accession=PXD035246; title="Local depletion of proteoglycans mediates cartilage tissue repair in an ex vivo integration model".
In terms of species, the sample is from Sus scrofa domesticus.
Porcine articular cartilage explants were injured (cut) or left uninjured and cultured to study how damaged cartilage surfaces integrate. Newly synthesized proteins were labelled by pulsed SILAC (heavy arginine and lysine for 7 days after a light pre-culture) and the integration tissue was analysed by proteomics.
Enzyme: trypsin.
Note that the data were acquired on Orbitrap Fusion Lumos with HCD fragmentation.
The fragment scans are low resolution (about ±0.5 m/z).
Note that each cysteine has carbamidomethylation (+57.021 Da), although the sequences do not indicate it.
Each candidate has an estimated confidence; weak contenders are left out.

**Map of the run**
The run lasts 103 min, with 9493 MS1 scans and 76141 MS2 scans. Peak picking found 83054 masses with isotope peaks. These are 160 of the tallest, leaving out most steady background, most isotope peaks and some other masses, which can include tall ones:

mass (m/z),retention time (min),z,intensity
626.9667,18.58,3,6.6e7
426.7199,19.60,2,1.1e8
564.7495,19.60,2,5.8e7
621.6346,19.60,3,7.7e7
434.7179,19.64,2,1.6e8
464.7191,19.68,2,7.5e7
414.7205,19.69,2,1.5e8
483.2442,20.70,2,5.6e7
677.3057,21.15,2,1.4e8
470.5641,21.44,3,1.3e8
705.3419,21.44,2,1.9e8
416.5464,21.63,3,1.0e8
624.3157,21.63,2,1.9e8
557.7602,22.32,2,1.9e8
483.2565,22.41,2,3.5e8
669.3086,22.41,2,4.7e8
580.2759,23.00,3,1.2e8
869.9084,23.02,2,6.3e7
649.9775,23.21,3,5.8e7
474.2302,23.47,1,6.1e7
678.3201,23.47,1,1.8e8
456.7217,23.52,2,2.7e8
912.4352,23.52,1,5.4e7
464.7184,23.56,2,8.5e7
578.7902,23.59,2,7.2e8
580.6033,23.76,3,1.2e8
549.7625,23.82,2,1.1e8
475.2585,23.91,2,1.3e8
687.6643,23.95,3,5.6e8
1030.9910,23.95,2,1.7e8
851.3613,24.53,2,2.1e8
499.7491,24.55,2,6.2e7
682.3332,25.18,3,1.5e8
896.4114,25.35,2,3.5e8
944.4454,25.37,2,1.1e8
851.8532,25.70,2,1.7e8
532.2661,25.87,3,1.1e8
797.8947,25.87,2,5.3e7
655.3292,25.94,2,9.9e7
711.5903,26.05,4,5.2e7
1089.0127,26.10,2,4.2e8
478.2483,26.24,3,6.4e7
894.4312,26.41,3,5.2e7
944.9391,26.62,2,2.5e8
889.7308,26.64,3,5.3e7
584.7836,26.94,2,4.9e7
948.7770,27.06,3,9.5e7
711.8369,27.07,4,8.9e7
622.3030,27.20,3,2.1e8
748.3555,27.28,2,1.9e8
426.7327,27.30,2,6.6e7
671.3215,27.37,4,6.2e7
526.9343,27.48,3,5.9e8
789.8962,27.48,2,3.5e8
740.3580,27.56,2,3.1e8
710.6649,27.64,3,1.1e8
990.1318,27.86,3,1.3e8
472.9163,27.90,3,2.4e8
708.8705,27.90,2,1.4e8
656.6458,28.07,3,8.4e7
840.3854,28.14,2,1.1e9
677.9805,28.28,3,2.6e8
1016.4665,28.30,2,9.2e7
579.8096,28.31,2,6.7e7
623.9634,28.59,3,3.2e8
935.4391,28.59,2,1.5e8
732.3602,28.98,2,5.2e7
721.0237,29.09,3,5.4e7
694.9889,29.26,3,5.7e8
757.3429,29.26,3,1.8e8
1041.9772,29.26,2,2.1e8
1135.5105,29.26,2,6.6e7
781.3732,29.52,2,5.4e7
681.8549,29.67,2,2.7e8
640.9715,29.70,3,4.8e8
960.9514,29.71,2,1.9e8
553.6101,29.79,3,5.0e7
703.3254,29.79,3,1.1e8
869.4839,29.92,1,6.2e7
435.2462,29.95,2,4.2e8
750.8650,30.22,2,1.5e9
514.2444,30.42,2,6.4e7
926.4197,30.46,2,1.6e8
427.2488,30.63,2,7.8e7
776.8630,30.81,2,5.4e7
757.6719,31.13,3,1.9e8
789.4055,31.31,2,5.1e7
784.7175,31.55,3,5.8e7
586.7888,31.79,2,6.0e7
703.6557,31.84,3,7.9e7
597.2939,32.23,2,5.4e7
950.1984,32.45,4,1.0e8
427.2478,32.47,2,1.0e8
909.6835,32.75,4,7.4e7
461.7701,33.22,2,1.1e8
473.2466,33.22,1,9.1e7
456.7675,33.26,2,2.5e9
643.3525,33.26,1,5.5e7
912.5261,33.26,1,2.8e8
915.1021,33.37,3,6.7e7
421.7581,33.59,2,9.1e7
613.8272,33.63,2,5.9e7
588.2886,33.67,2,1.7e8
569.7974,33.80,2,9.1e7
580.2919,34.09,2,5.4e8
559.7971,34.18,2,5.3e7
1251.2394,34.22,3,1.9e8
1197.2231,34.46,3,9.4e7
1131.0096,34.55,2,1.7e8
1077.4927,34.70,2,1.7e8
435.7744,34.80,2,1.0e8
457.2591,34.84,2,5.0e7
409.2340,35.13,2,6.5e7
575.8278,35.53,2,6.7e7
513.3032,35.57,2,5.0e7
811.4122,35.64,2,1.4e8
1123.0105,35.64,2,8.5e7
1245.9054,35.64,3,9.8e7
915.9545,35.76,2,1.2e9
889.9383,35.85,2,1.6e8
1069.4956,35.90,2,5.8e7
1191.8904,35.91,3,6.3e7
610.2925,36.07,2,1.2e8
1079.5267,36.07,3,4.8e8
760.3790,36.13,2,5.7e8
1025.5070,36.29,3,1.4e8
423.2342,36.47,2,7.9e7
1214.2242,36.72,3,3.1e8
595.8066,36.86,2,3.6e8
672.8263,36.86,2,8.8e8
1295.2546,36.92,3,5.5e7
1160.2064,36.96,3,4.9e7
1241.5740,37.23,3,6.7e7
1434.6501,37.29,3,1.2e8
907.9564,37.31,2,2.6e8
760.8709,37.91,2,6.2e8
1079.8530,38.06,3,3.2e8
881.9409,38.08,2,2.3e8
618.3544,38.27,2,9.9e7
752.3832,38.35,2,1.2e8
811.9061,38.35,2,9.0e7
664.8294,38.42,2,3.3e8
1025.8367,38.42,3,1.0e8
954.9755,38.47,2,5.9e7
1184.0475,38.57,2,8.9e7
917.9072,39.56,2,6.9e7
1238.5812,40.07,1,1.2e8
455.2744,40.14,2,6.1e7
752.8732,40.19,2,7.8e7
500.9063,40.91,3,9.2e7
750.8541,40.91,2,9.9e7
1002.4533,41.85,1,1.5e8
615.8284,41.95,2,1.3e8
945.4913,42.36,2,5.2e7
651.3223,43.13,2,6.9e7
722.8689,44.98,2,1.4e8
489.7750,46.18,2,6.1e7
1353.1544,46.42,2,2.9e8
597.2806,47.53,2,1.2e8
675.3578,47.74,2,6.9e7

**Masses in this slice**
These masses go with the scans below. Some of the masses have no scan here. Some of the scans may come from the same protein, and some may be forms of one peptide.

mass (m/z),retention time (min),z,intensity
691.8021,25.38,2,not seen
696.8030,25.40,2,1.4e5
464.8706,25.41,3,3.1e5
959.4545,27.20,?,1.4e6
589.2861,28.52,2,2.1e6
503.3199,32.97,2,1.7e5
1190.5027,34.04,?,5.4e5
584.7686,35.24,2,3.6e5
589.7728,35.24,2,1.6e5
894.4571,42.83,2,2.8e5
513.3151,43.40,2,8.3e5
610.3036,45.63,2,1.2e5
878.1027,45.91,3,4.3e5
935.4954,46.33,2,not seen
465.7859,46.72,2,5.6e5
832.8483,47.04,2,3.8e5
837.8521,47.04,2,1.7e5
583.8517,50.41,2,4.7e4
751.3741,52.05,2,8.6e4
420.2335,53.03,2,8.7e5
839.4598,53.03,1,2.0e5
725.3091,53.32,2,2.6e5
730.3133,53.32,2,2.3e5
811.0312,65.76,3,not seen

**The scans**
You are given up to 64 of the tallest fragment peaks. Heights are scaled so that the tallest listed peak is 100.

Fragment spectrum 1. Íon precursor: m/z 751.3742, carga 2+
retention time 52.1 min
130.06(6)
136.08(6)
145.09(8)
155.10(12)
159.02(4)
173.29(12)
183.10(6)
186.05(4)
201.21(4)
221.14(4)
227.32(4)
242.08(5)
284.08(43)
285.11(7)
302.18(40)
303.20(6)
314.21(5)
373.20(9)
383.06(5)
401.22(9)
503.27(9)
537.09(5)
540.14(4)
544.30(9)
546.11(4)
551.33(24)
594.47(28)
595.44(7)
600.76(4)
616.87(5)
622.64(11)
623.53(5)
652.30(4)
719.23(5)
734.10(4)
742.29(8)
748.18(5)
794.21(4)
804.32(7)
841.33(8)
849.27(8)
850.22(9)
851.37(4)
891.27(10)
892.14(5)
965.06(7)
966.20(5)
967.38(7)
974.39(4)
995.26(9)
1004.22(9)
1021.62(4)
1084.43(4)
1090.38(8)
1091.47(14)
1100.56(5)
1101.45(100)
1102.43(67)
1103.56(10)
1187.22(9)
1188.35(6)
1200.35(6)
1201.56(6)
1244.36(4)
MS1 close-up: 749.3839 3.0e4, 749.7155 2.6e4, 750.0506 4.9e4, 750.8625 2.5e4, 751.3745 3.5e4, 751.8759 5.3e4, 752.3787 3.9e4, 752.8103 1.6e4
Peaks accounted for:
503.27,y4
804.32,y6 +WD
891.27,y7 +S
1004.22,y8 +L
1101.45,y9 +P
551.33,y9^2
600.76,y10^2 +V
173.29,b2 +AT
302.18,b3 +E
401.22,b4 +V
1084.43,y9-NH3
284.08,b3-H2O
383.06,b4-H2O
145.09,a2
373.20,a4
155.10,y1 or b2-H2O
742.29,parent-H2O^2
159.02,imm. W
892.14,y7 13C
1102.43,y9 13C
Suggested sequence: ATEVPLSWDSFNK(+8.01) [99%]
Source protein: Scinderin (SCIN, A0A8D0I3T1)

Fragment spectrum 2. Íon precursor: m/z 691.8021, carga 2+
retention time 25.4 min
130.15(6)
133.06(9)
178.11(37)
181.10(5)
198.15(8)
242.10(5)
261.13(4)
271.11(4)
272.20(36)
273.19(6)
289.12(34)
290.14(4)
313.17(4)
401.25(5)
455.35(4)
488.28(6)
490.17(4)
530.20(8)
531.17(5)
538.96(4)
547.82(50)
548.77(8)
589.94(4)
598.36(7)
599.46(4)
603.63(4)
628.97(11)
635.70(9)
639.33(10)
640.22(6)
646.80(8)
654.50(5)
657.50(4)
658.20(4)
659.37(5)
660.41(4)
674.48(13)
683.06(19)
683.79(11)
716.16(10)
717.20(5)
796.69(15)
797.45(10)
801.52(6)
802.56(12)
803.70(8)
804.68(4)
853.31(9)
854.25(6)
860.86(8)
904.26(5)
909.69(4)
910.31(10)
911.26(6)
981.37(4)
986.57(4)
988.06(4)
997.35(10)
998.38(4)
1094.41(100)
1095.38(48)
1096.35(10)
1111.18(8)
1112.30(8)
Peaks accounted for:
272.20,y2 +PR
401.25,y3 +E
716.16,y5 +WE
910.31,y7 +GH
997.35,y8 +S
1094.41,y9 +P
547.82,y9^2
289.12,b2 +CQ
271.11,b2-H2O
133.06,a1
261.13,a2
853.31,y6 or b7
717.20,y5 13C
911.26,y7 13C
998.38,y8 13C
1095.38,y9 13C
Suggested sequence: CQPSGHWEEPR [98%]
Source protein: Aggrecan core protein (ACAN, Q29011)

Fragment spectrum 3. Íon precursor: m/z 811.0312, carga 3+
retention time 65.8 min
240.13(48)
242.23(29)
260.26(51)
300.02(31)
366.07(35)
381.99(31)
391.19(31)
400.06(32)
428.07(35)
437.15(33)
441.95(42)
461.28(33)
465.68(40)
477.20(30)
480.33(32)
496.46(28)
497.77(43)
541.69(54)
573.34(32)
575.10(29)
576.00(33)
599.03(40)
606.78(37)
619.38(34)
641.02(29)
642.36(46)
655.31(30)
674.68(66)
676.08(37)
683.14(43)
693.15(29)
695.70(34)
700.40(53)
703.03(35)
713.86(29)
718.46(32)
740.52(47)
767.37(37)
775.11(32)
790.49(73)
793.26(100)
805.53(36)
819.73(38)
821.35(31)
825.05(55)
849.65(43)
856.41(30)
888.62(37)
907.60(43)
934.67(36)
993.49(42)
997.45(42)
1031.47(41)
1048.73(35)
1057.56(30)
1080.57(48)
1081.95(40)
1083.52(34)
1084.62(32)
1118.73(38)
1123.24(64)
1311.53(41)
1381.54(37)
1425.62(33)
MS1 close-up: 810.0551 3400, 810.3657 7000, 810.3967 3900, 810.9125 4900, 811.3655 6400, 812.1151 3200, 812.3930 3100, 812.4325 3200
Peaks accounted for:
805.53,y6
767.37,y13^2
888.62,y17^2
655.31,b9
497.77,b14^2
541.69,b15^2 +S
Suggested sequence: AAARGGGGGGGGAPSQGQACCRPCGR selected as M+1 [45%]; else none of these [55%]
Source protein: Dimethylarginine dimethylaminohydrolase 1 (DDAH1, A0A8D0QIB4), if the peptide is right

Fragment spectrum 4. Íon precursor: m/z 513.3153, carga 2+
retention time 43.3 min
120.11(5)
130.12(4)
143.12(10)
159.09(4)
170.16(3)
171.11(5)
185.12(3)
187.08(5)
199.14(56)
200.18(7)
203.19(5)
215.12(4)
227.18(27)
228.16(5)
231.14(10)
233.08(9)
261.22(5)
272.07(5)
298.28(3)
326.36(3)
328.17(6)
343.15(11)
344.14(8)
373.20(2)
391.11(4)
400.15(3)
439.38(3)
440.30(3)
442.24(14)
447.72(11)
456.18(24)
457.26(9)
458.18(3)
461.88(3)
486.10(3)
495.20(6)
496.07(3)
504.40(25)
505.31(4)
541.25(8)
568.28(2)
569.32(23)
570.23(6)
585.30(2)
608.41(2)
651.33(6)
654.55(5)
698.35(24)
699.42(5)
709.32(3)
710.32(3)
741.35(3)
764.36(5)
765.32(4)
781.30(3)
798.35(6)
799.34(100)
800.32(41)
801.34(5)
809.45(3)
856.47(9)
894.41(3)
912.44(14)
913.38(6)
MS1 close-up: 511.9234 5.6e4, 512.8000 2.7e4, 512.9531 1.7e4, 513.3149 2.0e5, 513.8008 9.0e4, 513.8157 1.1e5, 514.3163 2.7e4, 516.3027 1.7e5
Peaks accounted for:
185.12,y1 +R(+10.01)
272.07,y2 +S
343.15,y3 +A
456.18,y4 +I
569.32,y5 +I
698.35,y6 +E
799.34,y7 +T
400.15,y7^2
912.44,y8 +L
227.18,b2 +IL
328.17,b3 +T
781.30,y7-H2O
894.41,y8-H2O
447.72,y8-H2O^2
199.14,a2
504.40,parent-H2O^2
699.42,y6 13C
800.32,y7 13C
913.38,y8 13C
Suggested sequence: ILTEIIASR(+10.01) [99%]
Source protein: Annexin (A0A8D0ZKN2)

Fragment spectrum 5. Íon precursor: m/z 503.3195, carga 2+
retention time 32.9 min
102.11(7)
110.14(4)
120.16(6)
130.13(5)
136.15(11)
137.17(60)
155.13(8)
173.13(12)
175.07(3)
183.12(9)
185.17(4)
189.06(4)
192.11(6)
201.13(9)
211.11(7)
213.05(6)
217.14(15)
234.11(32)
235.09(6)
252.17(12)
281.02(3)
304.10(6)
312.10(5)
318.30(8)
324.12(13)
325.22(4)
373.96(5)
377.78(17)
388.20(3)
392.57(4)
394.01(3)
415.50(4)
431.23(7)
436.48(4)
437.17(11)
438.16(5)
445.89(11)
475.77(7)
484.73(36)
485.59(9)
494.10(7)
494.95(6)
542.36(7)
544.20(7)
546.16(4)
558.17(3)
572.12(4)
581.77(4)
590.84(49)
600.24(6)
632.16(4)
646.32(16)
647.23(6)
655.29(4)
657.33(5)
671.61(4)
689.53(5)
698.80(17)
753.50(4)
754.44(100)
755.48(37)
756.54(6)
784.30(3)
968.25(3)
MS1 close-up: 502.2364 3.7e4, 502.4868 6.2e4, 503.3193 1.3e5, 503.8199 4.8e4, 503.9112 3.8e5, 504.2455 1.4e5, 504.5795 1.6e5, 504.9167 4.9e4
Peaks accounted for:
155.13,y1 +K(+8.01)
318.30,y2 +Y
431.23,y3 +I
657.33,y5 +LI
754.44,y6 +P
377.78,y6^2
445.89,y7^2 +K(+8.01)
252.17,b2 +DK(+8.01)
137.17,y1-H2O
234.11,b2-H2O
136.15,imm. Y
755.48,y6 13C
Suggested sequence: DK(+8.01)PLIIYK(+8.01) [99%]
Source protein: Scinderin (SCIN, A0A8D0I3T1)

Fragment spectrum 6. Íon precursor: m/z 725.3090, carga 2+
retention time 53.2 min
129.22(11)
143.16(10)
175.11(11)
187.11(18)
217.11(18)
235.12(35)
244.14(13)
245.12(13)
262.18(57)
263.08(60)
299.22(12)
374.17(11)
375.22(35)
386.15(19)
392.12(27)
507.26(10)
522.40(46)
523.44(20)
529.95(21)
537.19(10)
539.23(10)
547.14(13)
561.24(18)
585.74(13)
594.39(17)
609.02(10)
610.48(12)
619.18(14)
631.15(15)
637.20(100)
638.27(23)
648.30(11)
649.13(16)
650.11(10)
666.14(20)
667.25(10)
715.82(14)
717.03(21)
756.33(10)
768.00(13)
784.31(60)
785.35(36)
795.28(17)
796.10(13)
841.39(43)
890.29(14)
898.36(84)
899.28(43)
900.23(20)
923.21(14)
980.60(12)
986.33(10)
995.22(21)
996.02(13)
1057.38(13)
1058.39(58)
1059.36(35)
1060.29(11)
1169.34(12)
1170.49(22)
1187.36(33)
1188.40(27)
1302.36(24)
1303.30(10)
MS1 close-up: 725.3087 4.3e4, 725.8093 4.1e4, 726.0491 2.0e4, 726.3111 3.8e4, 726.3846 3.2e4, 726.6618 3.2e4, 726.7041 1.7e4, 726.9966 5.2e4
Peaks accounted for:
175.11,y1 +R
262.18,y2 +S
375.22,y3 +I
522.40,y4 +F
637.20,y5 +D
784.31,y6 +F
898.36,y7 +N
1058.39,y8 +C
529.95,y8^2
1187.36,y9 +E
594.39,y9^2
1302.36,y10 +D
263.08,b2 +FD
392.12,b3 +E
666.14,b5 +CN
649.13,b5-NH3
795.28,b6-H2O
1057.38,b8-H2O
235.12,a2
523.44,y4 13C
638.27,y5 13C
667.25,b5 13C
785.35,y6 13C
899.28,y7 13C
1059.36,y8 13C
1303.30,y10 13C
Suggested sequence: FDECNFDFISR [99%]
Source protein: CD59 glycoprotein (CD59, O62680)

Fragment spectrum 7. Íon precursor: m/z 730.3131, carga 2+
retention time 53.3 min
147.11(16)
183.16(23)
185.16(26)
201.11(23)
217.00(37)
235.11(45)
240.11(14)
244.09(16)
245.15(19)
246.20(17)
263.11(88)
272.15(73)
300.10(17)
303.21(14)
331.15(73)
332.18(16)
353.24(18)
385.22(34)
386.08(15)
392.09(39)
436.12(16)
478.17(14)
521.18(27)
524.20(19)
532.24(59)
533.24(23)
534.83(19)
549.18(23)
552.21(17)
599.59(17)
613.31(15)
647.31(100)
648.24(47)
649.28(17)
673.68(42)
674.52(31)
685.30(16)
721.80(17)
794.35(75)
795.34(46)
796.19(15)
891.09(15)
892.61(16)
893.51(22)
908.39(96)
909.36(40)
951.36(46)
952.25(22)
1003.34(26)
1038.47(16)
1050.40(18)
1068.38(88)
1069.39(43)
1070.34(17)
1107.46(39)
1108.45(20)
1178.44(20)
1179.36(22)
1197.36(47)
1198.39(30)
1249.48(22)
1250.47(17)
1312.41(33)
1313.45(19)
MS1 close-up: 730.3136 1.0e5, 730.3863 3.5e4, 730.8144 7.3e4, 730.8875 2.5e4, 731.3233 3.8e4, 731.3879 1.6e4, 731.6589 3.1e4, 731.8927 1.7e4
Relative to scan 6, this peptide measures about 10.01 Da heavier. Shared peaks include scan 6's b2 and b3. Shifted by that mass: scan 6's y1 to 185.16, y2 to 272.15, y3 to 385.22, y4 to 532.24, y5 to 647.31.
Peaks accounted for:
185.16,y1 +R(+10.01)
272.15,y2 +S
385.22,y3 +I
532.24,y4 +F
647.31,y5 +D
794.35,y6 +F
908.39,y7 +N
1068.38,y8 +C
534.83,y8^2
1197.36,y9 +E
1312.41,y10 +D
263.11,b2 +FD
392.09,b3 +E
552.21,b4 +C
1050.40,y8-H2O
245.15,b2-H2O
235.11,a2
524.20,a4
533.24,y4 13C
648.24,y5 13C
795.34,y6 13C
909.36,y7 13C
1069.39,y8 13C
1198.39,y9 13C
1313.45,y10 13C
Suggested sequence: FDECNFDFISR(+10.01) [99%]
Source protein: CD59 glycoprotein (CD59, O62680)

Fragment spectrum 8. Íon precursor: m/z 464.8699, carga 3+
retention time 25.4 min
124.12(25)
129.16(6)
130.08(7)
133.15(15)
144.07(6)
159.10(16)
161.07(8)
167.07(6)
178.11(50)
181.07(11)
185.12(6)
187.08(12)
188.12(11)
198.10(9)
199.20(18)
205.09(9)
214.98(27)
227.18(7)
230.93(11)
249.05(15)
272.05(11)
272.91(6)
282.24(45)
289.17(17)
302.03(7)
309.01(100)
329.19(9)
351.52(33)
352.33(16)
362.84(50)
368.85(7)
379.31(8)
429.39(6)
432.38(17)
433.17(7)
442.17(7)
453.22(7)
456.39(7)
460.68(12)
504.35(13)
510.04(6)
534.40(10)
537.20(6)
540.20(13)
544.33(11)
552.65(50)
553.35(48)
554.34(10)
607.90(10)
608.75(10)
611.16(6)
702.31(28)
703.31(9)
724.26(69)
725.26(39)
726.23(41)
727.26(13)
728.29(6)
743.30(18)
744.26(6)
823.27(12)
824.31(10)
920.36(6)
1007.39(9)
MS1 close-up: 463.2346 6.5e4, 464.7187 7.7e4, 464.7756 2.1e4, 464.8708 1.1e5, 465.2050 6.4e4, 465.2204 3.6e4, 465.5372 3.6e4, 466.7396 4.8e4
Compared with scan 2, this peptide measures about 10.00 Da heavier. The peaks in common include that scan's b2. Shifted by that mass, divided by the ion's charge: that scan's y2 to 282.24, y5 to 726.23, y7 to 920.36, y8 to 1007.39, y9^2 to 552.65.
Peaks accounted for:
185.12,y1 +R(+10.01)
282.24,y2 +P
540.20,y4 +EE
726.23,y5 +W
432.38,y6^2 +H
920.36,y7 +G
460.68,y7^2
1007.39,y8 +S
504.35,y8^2
552.65,y9^2 +P
289.17,b2 +CQ
167.07,y1-H2O
607.90,y10-H2O^2
272.05,b2-NH3
159.10,imm. W
727.26,y5 13C
Suggested sequence: CQPSGHWEEPR(+10.01) [99%]
Source protein: Aggrecan core protein (ACAN, Q29011)

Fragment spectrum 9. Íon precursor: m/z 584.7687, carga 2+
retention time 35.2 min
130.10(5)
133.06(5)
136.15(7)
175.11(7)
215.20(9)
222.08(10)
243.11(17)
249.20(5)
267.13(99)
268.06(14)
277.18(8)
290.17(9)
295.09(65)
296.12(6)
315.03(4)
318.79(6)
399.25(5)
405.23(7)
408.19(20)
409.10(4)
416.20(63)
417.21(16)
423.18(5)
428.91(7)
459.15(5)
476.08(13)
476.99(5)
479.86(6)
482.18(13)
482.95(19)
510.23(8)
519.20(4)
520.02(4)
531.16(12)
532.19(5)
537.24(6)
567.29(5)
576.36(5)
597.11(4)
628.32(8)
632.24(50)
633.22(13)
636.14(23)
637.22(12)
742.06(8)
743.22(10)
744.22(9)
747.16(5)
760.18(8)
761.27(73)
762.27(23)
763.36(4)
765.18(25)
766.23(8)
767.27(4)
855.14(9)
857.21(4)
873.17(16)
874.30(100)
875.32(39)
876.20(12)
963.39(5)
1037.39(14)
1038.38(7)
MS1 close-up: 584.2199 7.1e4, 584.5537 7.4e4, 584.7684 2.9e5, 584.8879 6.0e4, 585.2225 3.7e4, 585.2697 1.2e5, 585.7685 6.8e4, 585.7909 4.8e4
Peaks accounted for:
175.11,y1 +R
416.20,y4 +PSG
531.16,y5 +D
632.24,y6 +T
761.27,y7 +E
874.30,y8 +L
1037.39,y9 +Y
295.09,b2 +MY
408.19,b3 +L
537.24,b4 +E
743.22,y7-H2O
277.18,b2-H2O
267.13,a2
136.15,imm. Y
409.10,b3 13C
417.21,y4 13C
532.19,y5 13C
633.22,y6 13C
762.27,y7 13C
875.32,y8 13C
1038.38,y9 13C
Suggested sequence: MYLETDPSGR [99%]
Source protein: Scinderin (SCIN, A0A8D0I3T1)

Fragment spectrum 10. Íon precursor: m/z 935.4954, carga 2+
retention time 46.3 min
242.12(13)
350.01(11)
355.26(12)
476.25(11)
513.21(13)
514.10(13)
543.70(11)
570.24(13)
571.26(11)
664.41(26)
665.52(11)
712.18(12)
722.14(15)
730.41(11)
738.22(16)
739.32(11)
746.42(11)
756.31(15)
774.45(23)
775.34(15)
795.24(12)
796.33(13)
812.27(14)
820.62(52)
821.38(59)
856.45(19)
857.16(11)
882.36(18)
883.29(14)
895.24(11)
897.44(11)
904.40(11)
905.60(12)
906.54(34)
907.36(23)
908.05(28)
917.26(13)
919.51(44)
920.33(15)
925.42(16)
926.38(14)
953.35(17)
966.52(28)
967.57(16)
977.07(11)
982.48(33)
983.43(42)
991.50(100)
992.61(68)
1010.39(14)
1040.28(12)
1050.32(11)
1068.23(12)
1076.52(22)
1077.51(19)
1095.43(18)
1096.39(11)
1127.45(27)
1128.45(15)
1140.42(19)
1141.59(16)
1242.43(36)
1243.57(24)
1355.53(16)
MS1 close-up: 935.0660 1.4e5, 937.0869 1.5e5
Peaks accounted for:
242.12,y2 +GR(+10.01)
355.26,y3 +L
664.41,y6 +PVL
953.35,y9 +STT
1040.28,y10 +S
1127.45,y11 +S
1242.43,y12 +D
1355.53,y13 +L
821.38,y16^2 +PST
856.45,y17^2 +A
917.26,b10
812.27,b9-H2O
665.52,y6 13C
1128.45,y11 13C
1243.57,y12 13C
Suggested sequence: SAAPSTLDSSSTTPVLLGR(+10.01) [99%]
Source protein: Signal recognition particle receptor subunit beta (A0A8D1UFE7)

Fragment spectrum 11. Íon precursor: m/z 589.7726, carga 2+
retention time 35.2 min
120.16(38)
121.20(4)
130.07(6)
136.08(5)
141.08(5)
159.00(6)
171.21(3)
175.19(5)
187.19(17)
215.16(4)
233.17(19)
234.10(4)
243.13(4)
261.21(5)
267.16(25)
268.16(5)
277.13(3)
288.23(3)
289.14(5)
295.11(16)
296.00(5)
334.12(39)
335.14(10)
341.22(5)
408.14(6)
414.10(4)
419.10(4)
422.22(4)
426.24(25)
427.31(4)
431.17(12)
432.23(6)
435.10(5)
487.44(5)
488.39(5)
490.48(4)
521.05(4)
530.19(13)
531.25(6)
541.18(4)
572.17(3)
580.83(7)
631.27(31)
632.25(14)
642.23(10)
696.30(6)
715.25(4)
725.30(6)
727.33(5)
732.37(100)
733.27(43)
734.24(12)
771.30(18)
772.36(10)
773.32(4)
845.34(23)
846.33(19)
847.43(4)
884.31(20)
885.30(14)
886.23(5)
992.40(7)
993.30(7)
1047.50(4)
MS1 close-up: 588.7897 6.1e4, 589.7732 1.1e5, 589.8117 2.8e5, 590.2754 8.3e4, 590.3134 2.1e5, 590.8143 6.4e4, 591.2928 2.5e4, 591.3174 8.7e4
Compared with scan 9, the neutral mass is about 10.01 Da heavier. Shared peaks include scan 9's b2. Moved by the same mass: that scan's y4 to 426.24, y5 to 541.18, y6 to 642.23, y7 to 771.30, y8 to 884.31.
Peaks accounted for:
426.24,y4
541.18,y5 +D
642.23,y6 +T
771.30,y7 +E
884.31,y8 +L
1047.50,y9 +Y
295.11,b2 +MY
277.13,b2-H2O
267.16,a2
725.30,a6
580.83,parent-H2O^2
136.08,imm. Y
427.31,y4 13C
772.36,y7 13C
885.30,y8 13C
Suggested sequence: MYLETDPSGR(+10.01) [85%]; else none of these [15%]
Source protein: Scinderin (SCIN, A0A8D0I3T1)

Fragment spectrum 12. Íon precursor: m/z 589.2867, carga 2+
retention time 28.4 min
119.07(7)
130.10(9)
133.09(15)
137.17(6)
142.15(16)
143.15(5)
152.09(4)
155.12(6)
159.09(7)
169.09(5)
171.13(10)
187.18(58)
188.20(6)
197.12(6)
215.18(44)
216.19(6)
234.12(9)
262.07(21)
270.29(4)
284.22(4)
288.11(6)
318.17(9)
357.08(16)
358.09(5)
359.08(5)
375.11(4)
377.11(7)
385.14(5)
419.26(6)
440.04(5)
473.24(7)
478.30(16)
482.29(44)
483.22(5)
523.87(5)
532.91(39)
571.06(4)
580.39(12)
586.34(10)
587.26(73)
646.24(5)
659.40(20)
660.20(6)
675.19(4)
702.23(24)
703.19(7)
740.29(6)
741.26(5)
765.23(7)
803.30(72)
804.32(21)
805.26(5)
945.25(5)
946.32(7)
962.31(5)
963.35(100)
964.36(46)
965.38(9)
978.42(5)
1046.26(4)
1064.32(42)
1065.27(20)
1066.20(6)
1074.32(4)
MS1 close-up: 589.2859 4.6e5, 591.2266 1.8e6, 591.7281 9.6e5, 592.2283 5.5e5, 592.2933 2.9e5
Peaks accounted for:
155.12,y1 +K(+8.01)
318.17,y2 +Y
419.26,y3 +T
587.26,y5 +PA
702.23,y6 +D
803.30,y7 +T
963.35,y8 +C
482.29,y8^2
1064.32,y9 +T
532.91,y9^2
215.18,b2 +IT
375.11,b3 +C
945.25,y8-H2O
946.32,y8-NH3
197.12,b2-H2O
357.08,b3-H2O
187.18,a2
580.39,parent-H2O^2
703.19,y6 13C
804.32,y7 13C
964.36,y8 13C
1065.27,y9 13C
Suggested sequence: ITCTDPATYK(+8.01) [99%]
Source protein: Aggrecan core protein (ACAN, Q29011)

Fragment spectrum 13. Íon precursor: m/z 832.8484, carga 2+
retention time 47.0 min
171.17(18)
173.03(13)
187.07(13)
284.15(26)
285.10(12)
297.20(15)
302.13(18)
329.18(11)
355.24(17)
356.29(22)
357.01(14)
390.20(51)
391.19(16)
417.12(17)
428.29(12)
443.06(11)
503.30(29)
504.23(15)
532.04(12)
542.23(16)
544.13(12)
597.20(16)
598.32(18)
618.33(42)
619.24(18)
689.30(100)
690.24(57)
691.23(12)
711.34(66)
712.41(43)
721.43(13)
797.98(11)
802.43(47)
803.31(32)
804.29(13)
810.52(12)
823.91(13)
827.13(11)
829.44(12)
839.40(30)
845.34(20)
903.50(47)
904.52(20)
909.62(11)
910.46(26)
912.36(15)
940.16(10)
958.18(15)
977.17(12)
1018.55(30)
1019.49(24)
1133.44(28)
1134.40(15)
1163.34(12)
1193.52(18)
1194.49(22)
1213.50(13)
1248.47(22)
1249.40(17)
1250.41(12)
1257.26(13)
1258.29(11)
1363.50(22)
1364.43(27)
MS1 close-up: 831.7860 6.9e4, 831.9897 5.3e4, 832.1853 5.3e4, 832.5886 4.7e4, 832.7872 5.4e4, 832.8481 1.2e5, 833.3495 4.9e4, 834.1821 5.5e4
Peaks accounted for:
390.20,y3 +TNR
503.30,y4 +I
618.33,y5 +D
689.30,y6 +A
802.43,y7 +I
903.50,y8 +T
1018.55,y9 +D
1133.44,y10 +D
1248.47,y11 +D
1363.50,y12 +D
173.03,b2 +DG
302.13,b3 +E
417.12,b4 +D
532.04,b5 +D
284.15,b3-H2O
823.91,parent-H2O^2
391.19,y3 13C
619.24,y5 13C
690.24,y6 13C
904.52,y8 13C
1019.49,y9 13C
1134.40,y10 13C
1249.40,y11 13C
Suggested sequence: DGEDDDDTIADITNR [99%]
Source protein: Scinderin (SCIN, A0A8D0I3T1)

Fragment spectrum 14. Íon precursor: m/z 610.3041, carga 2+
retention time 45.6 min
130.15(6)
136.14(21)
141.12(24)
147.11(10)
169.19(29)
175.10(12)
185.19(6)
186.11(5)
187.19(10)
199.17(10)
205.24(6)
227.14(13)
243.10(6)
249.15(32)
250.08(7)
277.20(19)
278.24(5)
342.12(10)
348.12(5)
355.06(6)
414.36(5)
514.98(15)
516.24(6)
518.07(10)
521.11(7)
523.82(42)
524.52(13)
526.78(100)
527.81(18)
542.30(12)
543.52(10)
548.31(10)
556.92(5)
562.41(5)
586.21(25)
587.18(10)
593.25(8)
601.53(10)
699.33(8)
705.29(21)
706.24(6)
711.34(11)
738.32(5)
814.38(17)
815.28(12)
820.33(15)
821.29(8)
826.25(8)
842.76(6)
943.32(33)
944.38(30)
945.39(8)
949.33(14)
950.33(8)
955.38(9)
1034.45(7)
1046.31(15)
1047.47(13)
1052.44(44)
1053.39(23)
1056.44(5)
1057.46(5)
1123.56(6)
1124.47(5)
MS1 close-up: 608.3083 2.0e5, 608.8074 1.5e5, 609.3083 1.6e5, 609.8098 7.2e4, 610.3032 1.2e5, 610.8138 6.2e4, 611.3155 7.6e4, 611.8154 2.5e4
Peaks accounted for:
185.19,y1 +R(+10.01)
514.98,y4 +AQM
586.21,y5 +A
699.33,y6 +I
814.38,y7 +D
943.32,y8 +E
1056.44,y9 +L
277.20,b2 +YL
521.11,b4 +ED
705.29,b6 +IA
249.15,a2
601.53,parent-H2O^2
587.18,y5 13C
706.24,b6 13C
Suggested sequence: YLEDIAAQMR(+10.01) [99%]
Source protein: ATP-dependent 6-phosphofructokinase (A0A8D1ILM2)

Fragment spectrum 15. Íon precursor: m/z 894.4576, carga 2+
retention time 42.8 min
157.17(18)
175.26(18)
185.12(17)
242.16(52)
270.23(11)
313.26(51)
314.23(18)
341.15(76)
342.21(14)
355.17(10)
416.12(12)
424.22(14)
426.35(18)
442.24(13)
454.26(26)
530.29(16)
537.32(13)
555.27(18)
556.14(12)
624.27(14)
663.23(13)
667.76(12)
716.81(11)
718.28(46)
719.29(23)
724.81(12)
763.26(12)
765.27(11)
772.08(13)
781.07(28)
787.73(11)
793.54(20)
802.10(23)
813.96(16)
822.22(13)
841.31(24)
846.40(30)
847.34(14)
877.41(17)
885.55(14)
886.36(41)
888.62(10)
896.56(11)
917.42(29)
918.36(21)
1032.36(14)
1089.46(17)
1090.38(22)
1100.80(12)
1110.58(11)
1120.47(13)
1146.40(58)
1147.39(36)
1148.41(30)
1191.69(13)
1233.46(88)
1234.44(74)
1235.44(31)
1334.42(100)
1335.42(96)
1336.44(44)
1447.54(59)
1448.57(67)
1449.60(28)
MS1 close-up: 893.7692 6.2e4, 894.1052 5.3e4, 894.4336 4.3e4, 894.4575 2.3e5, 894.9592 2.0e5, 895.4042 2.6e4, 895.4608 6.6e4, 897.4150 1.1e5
Peaks accounted for:
416.12,y4
530.29,y5 +N
718.28,y7 +GM
846.40,y8 +Q
917.42,y9 +A
1032.36,y10 +D
1089.46,y11 +G
1146.40,y12 +G
1233.46,y13 +S
1334.42,y14 +T
667.76,y14^2
1447.54,y15 +L
185.12,b2 +AI
242.16,b3 +G
341.15,b4 +V
454.26,b5 +L
555.27,b6 +T
537.32,b6-H2O
624.27,b7-H2O
157.17,a2 or y1-H2O
885.55,parent-H2O^2
886.36,parent-NH3^2
719.29,y7 13C
847.34,y8 13C
918.36,y9 13C
1147.39,y12 13C
1234.44,y13 13C
1335.42,y14 13C
Suggested sequence: AIGVLTSGGDAQGMNAAVR [99%]
Source protein: ATP-dependent 6-phosphofructokinase (A0A8D1ILM2)

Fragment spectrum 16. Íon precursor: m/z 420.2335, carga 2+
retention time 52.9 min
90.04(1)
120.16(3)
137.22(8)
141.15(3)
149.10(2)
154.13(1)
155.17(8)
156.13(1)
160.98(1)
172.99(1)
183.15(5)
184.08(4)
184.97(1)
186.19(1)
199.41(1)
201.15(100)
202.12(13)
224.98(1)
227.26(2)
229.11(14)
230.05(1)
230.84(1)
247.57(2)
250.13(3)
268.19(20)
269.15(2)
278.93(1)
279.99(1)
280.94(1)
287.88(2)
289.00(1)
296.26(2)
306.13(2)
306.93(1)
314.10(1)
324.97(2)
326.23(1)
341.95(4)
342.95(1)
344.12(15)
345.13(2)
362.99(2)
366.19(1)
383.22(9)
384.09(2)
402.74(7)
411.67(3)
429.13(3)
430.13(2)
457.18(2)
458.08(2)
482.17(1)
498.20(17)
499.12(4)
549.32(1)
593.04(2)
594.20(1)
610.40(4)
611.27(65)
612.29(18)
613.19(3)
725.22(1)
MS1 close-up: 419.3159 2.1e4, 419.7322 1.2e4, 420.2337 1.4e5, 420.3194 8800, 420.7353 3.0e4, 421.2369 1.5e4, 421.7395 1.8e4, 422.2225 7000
Peaks accounted for:
155.17,y1 +K(+8.01)
268.19,y2 +L
383.22,y3 +D
498.20,y4 +D
611.27,y5 +L
229.11,b2 +DL
137.22,y1-H2O
201.15,a2
429.13,a4
384.09,y3 13C
499.12,y4 13C
612.29,y5 13C
Suggested sequence: DLLDDLK(+8.01) [99%]
Source protein: Annexin (A0A8D0ZKN2)

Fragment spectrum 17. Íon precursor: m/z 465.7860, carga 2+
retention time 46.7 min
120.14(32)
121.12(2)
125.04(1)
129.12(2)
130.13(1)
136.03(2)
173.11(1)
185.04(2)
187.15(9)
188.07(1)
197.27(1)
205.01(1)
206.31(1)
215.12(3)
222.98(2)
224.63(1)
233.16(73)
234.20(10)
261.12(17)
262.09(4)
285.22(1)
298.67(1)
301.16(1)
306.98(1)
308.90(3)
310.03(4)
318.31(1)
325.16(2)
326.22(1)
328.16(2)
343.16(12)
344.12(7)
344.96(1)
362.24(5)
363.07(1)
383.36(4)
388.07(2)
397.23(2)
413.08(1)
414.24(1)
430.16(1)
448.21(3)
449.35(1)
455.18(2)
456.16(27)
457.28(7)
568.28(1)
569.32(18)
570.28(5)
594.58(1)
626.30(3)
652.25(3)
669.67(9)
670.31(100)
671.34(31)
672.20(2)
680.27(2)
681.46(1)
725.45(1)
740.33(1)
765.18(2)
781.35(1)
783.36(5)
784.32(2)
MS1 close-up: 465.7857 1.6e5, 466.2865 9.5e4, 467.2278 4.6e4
Peaks accounted for:
343.16,y3 +GTR(+10.01)
456.16,y4 +L
569.32,y5 +I
670.31,y6 +T
783.36,y7 +I
261.12,b2 +FI
362.24,b3 +T
652.25,y6-H2O
233.16,a2
363.07,b3 13C
671.34,y6 13C
784.32,y7 13C
Suggested sequence: FITILGTR(+10.01) [99%]
Source protein: Annexin (A0A8D0ZKN2)

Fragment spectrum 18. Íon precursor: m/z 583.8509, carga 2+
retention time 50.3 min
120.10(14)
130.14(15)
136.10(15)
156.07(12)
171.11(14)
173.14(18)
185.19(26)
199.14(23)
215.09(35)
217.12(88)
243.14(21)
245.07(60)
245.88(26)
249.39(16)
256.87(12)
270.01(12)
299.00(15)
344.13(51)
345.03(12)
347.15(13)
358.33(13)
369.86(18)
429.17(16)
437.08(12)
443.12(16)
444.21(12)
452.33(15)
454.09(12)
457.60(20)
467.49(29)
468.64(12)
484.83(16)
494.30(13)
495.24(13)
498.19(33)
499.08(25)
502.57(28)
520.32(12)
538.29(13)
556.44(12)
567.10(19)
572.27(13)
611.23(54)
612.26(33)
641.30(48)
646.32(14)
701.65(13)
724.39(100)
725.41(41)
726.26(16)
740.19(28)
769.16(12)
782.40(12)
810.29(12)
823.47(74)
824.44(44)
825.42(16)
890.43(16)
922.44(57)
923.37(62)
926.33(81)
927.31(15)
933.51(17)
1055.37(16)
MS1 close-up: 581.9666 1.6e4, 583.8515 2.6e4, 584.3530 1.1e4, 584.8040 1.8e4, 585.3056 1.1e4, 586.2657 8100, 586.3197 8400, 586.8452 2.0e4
Peaks accounted for:
185.19,y1 +R(+10.01)
299.00,y2 +N
498.19,y4 +QA
611.23,y5 +L
724.39,y6 +L
823.47,y7 +V
922.44,y8 +V
245.07,b2 +ML
344.13,b3 +V
443.12,b4 +V
556.44,b5 +L
538.29,b5-H2O
217.12,a2
725.41,y6 13C
824.44,y7 13C
Suggested sequence: MLVVLLQANR(+10.01) [99%]
Source protein: Annexin (A0A8D0ZKN2)

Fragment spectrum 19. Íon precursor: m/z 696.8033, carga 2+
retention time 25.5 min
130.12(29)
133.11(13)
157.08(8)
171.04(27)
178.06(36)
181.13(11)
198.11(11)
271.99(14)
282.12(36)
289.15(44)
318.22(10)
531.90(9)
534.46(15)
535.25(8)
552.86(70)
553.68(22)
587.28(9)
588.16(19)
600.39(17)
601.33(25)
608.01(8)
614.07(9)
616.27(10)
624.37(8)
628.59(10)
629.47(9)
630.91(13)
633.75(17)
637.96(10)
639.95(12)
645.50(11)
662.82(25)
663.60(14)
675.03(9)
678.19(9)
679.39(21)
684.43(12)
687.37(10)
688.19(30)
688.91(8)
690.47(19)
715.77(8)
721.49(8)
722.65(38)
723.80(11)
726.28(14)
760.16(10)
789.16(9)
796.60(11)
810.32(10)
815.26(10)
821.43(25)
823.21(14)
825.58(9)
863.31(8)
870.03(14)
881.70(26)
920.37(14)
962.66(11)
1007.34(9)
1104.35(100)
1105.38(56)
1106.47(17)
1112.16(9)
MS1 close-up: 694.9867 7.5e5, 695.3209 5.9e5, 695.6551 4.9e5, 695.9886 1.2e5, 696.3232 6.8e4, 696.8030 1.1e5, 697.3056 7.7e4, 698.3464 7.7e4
Same neutral mass as scan 8, in a different charge state and at about the same time. Recurring here: scan 8's b2, y2, y5, y7, y8 and y9^2.
Peaks accounted for:
282.12,y2 +PR(+10.01)
726.28,y5 +WEE
863.31,y6 +H
920.37,y7 +G
1007.34,y8 +S
1104.35,y9 +P
552.86,y9^2
289.15,b2 +CQ
271.99,b2-NH3
133.11,a1
688.19,parent-H2O^2
1105.38,y9 13C
Suggested sequence: CQPSGHWEEPR(+10.01) [99%]
Source protein: Aggrecan core protein (ACAN, Q29011)

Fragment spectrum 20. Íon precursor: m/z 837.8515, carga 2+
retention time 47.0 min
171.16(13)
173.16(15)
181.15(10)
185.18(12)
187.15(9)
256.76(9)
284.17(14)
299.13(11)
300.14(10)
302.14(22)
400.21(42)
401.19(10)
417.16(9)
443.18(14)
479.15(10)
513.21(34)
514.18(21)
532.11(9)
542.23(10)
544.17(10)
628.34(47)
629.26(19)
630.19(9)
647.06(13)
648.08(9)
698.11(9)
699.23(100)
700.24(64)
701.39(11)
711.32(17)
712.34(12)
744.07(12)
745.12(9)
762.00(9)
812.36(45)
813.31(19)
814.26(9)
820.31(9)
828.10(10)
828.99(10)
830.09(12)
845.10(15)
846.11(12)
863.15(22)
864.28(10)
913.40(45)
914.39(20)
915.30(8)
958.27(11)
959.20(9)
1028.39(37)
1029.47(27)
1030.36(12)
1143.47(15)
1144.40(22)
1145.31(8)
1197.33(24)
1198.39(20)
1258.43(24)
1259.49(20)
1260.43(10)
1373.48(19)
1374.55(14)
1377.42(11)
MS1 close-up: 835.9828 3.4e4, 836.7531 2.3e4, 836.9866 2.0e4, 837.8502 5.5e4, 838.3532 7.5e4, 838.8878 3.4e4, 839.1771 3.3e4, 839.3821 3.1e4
Relative to scan 13, this peptide measures about 10.01 Da heavier. Shared peaks include scan 13's b3, b4 and b5. Shifted by that mass: that scan's y3 to 400.21, y4 to 513.21, y5 to 628.34, y6 to 699.23, y7 to 812.36.
Peaks accounted for:
185.18,y1 +R(+10.01)
299.13,y2 +N
400.21,y3 +T
513.21,y4 +I
628.34,y5 +D
699.23,y6 +A
812.36,y7 +I
913.40,y8 +T
1028.39,y9 +D
1143.47,y10 +D
1258.43,y11 +D
1373.48,y12 +D
302.14,b3 +DGE
417.16,b4 +D
532.11,b5 +D
647.06,b6 +D
762.00,b7 +D
863.15,b8 +T
744.07,b7-H2O
845.10,b8-H2O
958.27,b9-H2O
1144.40,b11-H2O
828.99,parent-H2O^2
401.19,y3 13C
629.26,y5 13C
813.31,y7 13C
864.28,b8 13C
914.39,y8 13C
959.20,b9-H2O 13C
1029.47,y9 13C
1145.31,b11-H2O 13C
1259.49,y11 13C
1374.55,y12 13C
Suggested sequence: DGEDDDDTIADITNR(+10.01) [99%]
Source protein: Scinderin (SCIN, A0A8D0I3T1)

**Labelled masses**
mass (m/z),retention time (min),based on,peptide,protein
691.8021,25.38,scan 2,CQPSGHWEEPR,ACAN
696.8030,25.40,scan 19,CQPSGHWEEPR(+10.01),ACAN
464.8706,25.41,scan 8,CQPSGHWEEPR(+10.01),ACAN
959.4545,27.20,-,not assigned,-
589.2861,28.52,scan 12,ITCTDPATYK(+8.01),ACAN
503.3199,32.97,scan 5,DK(+8.01)PLIIYK(+8.01),SCIN
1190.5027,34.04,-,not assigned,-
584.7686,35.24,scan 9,MYLETDPSGR,SCIN
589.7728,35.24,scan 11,MYLETDPSGR(+10.01),SCIN
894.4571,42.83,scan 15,AIGVLTSGGDAQGMNAAVR,ATP-dependent 6-phosphofructokinase (A0A8D1ILM2)
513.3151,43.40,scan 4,ILTEIIASR(+10.01),Annexin (A0A8D0ZKN2)
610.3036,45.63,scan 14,YLEDIAAQMR(+10.01),ATP-dependent 6-phosphofructokinase (A0A8D1ILM2)
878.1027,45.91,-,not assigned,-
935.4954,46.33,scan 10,SAAPSTLDSSSTTPVLLGR(+10.01),Signal recognition particle receptor subunit beta (A0A8D1UFE7)
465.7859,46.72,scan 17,FITILGTR(+10.01),Annexin (A0A8D0ZKN2)
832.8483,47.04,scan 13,DGEDDDDTIADITNR,SCIN
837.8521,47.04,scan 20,DGEDDDDTIADITNR(+10.01),SCIN
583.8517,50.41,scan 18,MLVVLLQANR(+10.01),Annexin (A0A8D0ZKN2)
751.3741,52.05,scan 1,ATEVPLSWDSFNK(+8.01),SCIN
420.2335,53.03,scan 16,DLLDDLK(+8.01),Annexin (A0A8D0ZKN2)
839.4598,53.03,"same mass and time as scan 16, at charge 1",DLLDDLK(+8.01),Annexin (A0A8D0ZKN2)
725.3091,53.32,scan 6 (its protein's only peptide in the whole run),FDECNFDFISR,CD59 (rests on one peptide)
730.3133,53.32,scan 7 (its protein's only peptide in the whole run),FDECNFDFISR(+10.01),CD59 (rests on one peptide)
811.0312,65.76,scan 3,AAARGGGGGGGGAPSQGQACCRPCGR selected as M+1 (only a guess),"DDAH1, if the peptide is right"

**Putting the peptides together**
- Scans 1, 5, 9, 11, 13 and 20: 4 peptides of Scinderin (SCIN, A0A8D0I3T1). These scans cover residues 150-162, 232-246, 488-495 and 676-685 of its 715 residues.
- Scans 2, 8, 12 and 19: 2 peptides of Aggrecan core protein (ACAN, Q29011). These scans cover residues 2394-2414 of its 2434 residues.
- Scans 4, 16, 17 and 18: 4 peptides of Annexin (A0A8D0ZKN2). These scans cover residues 64-70, 109-117, 152-161 and 194-201 of its 321 residues.
- Scans 14 and 15: 2 peptides of ATP-dependent 6-phosphofructokinase (A0A8D1ILM2). These scans cover residues 27-45 and 587-596 of its 890 residues.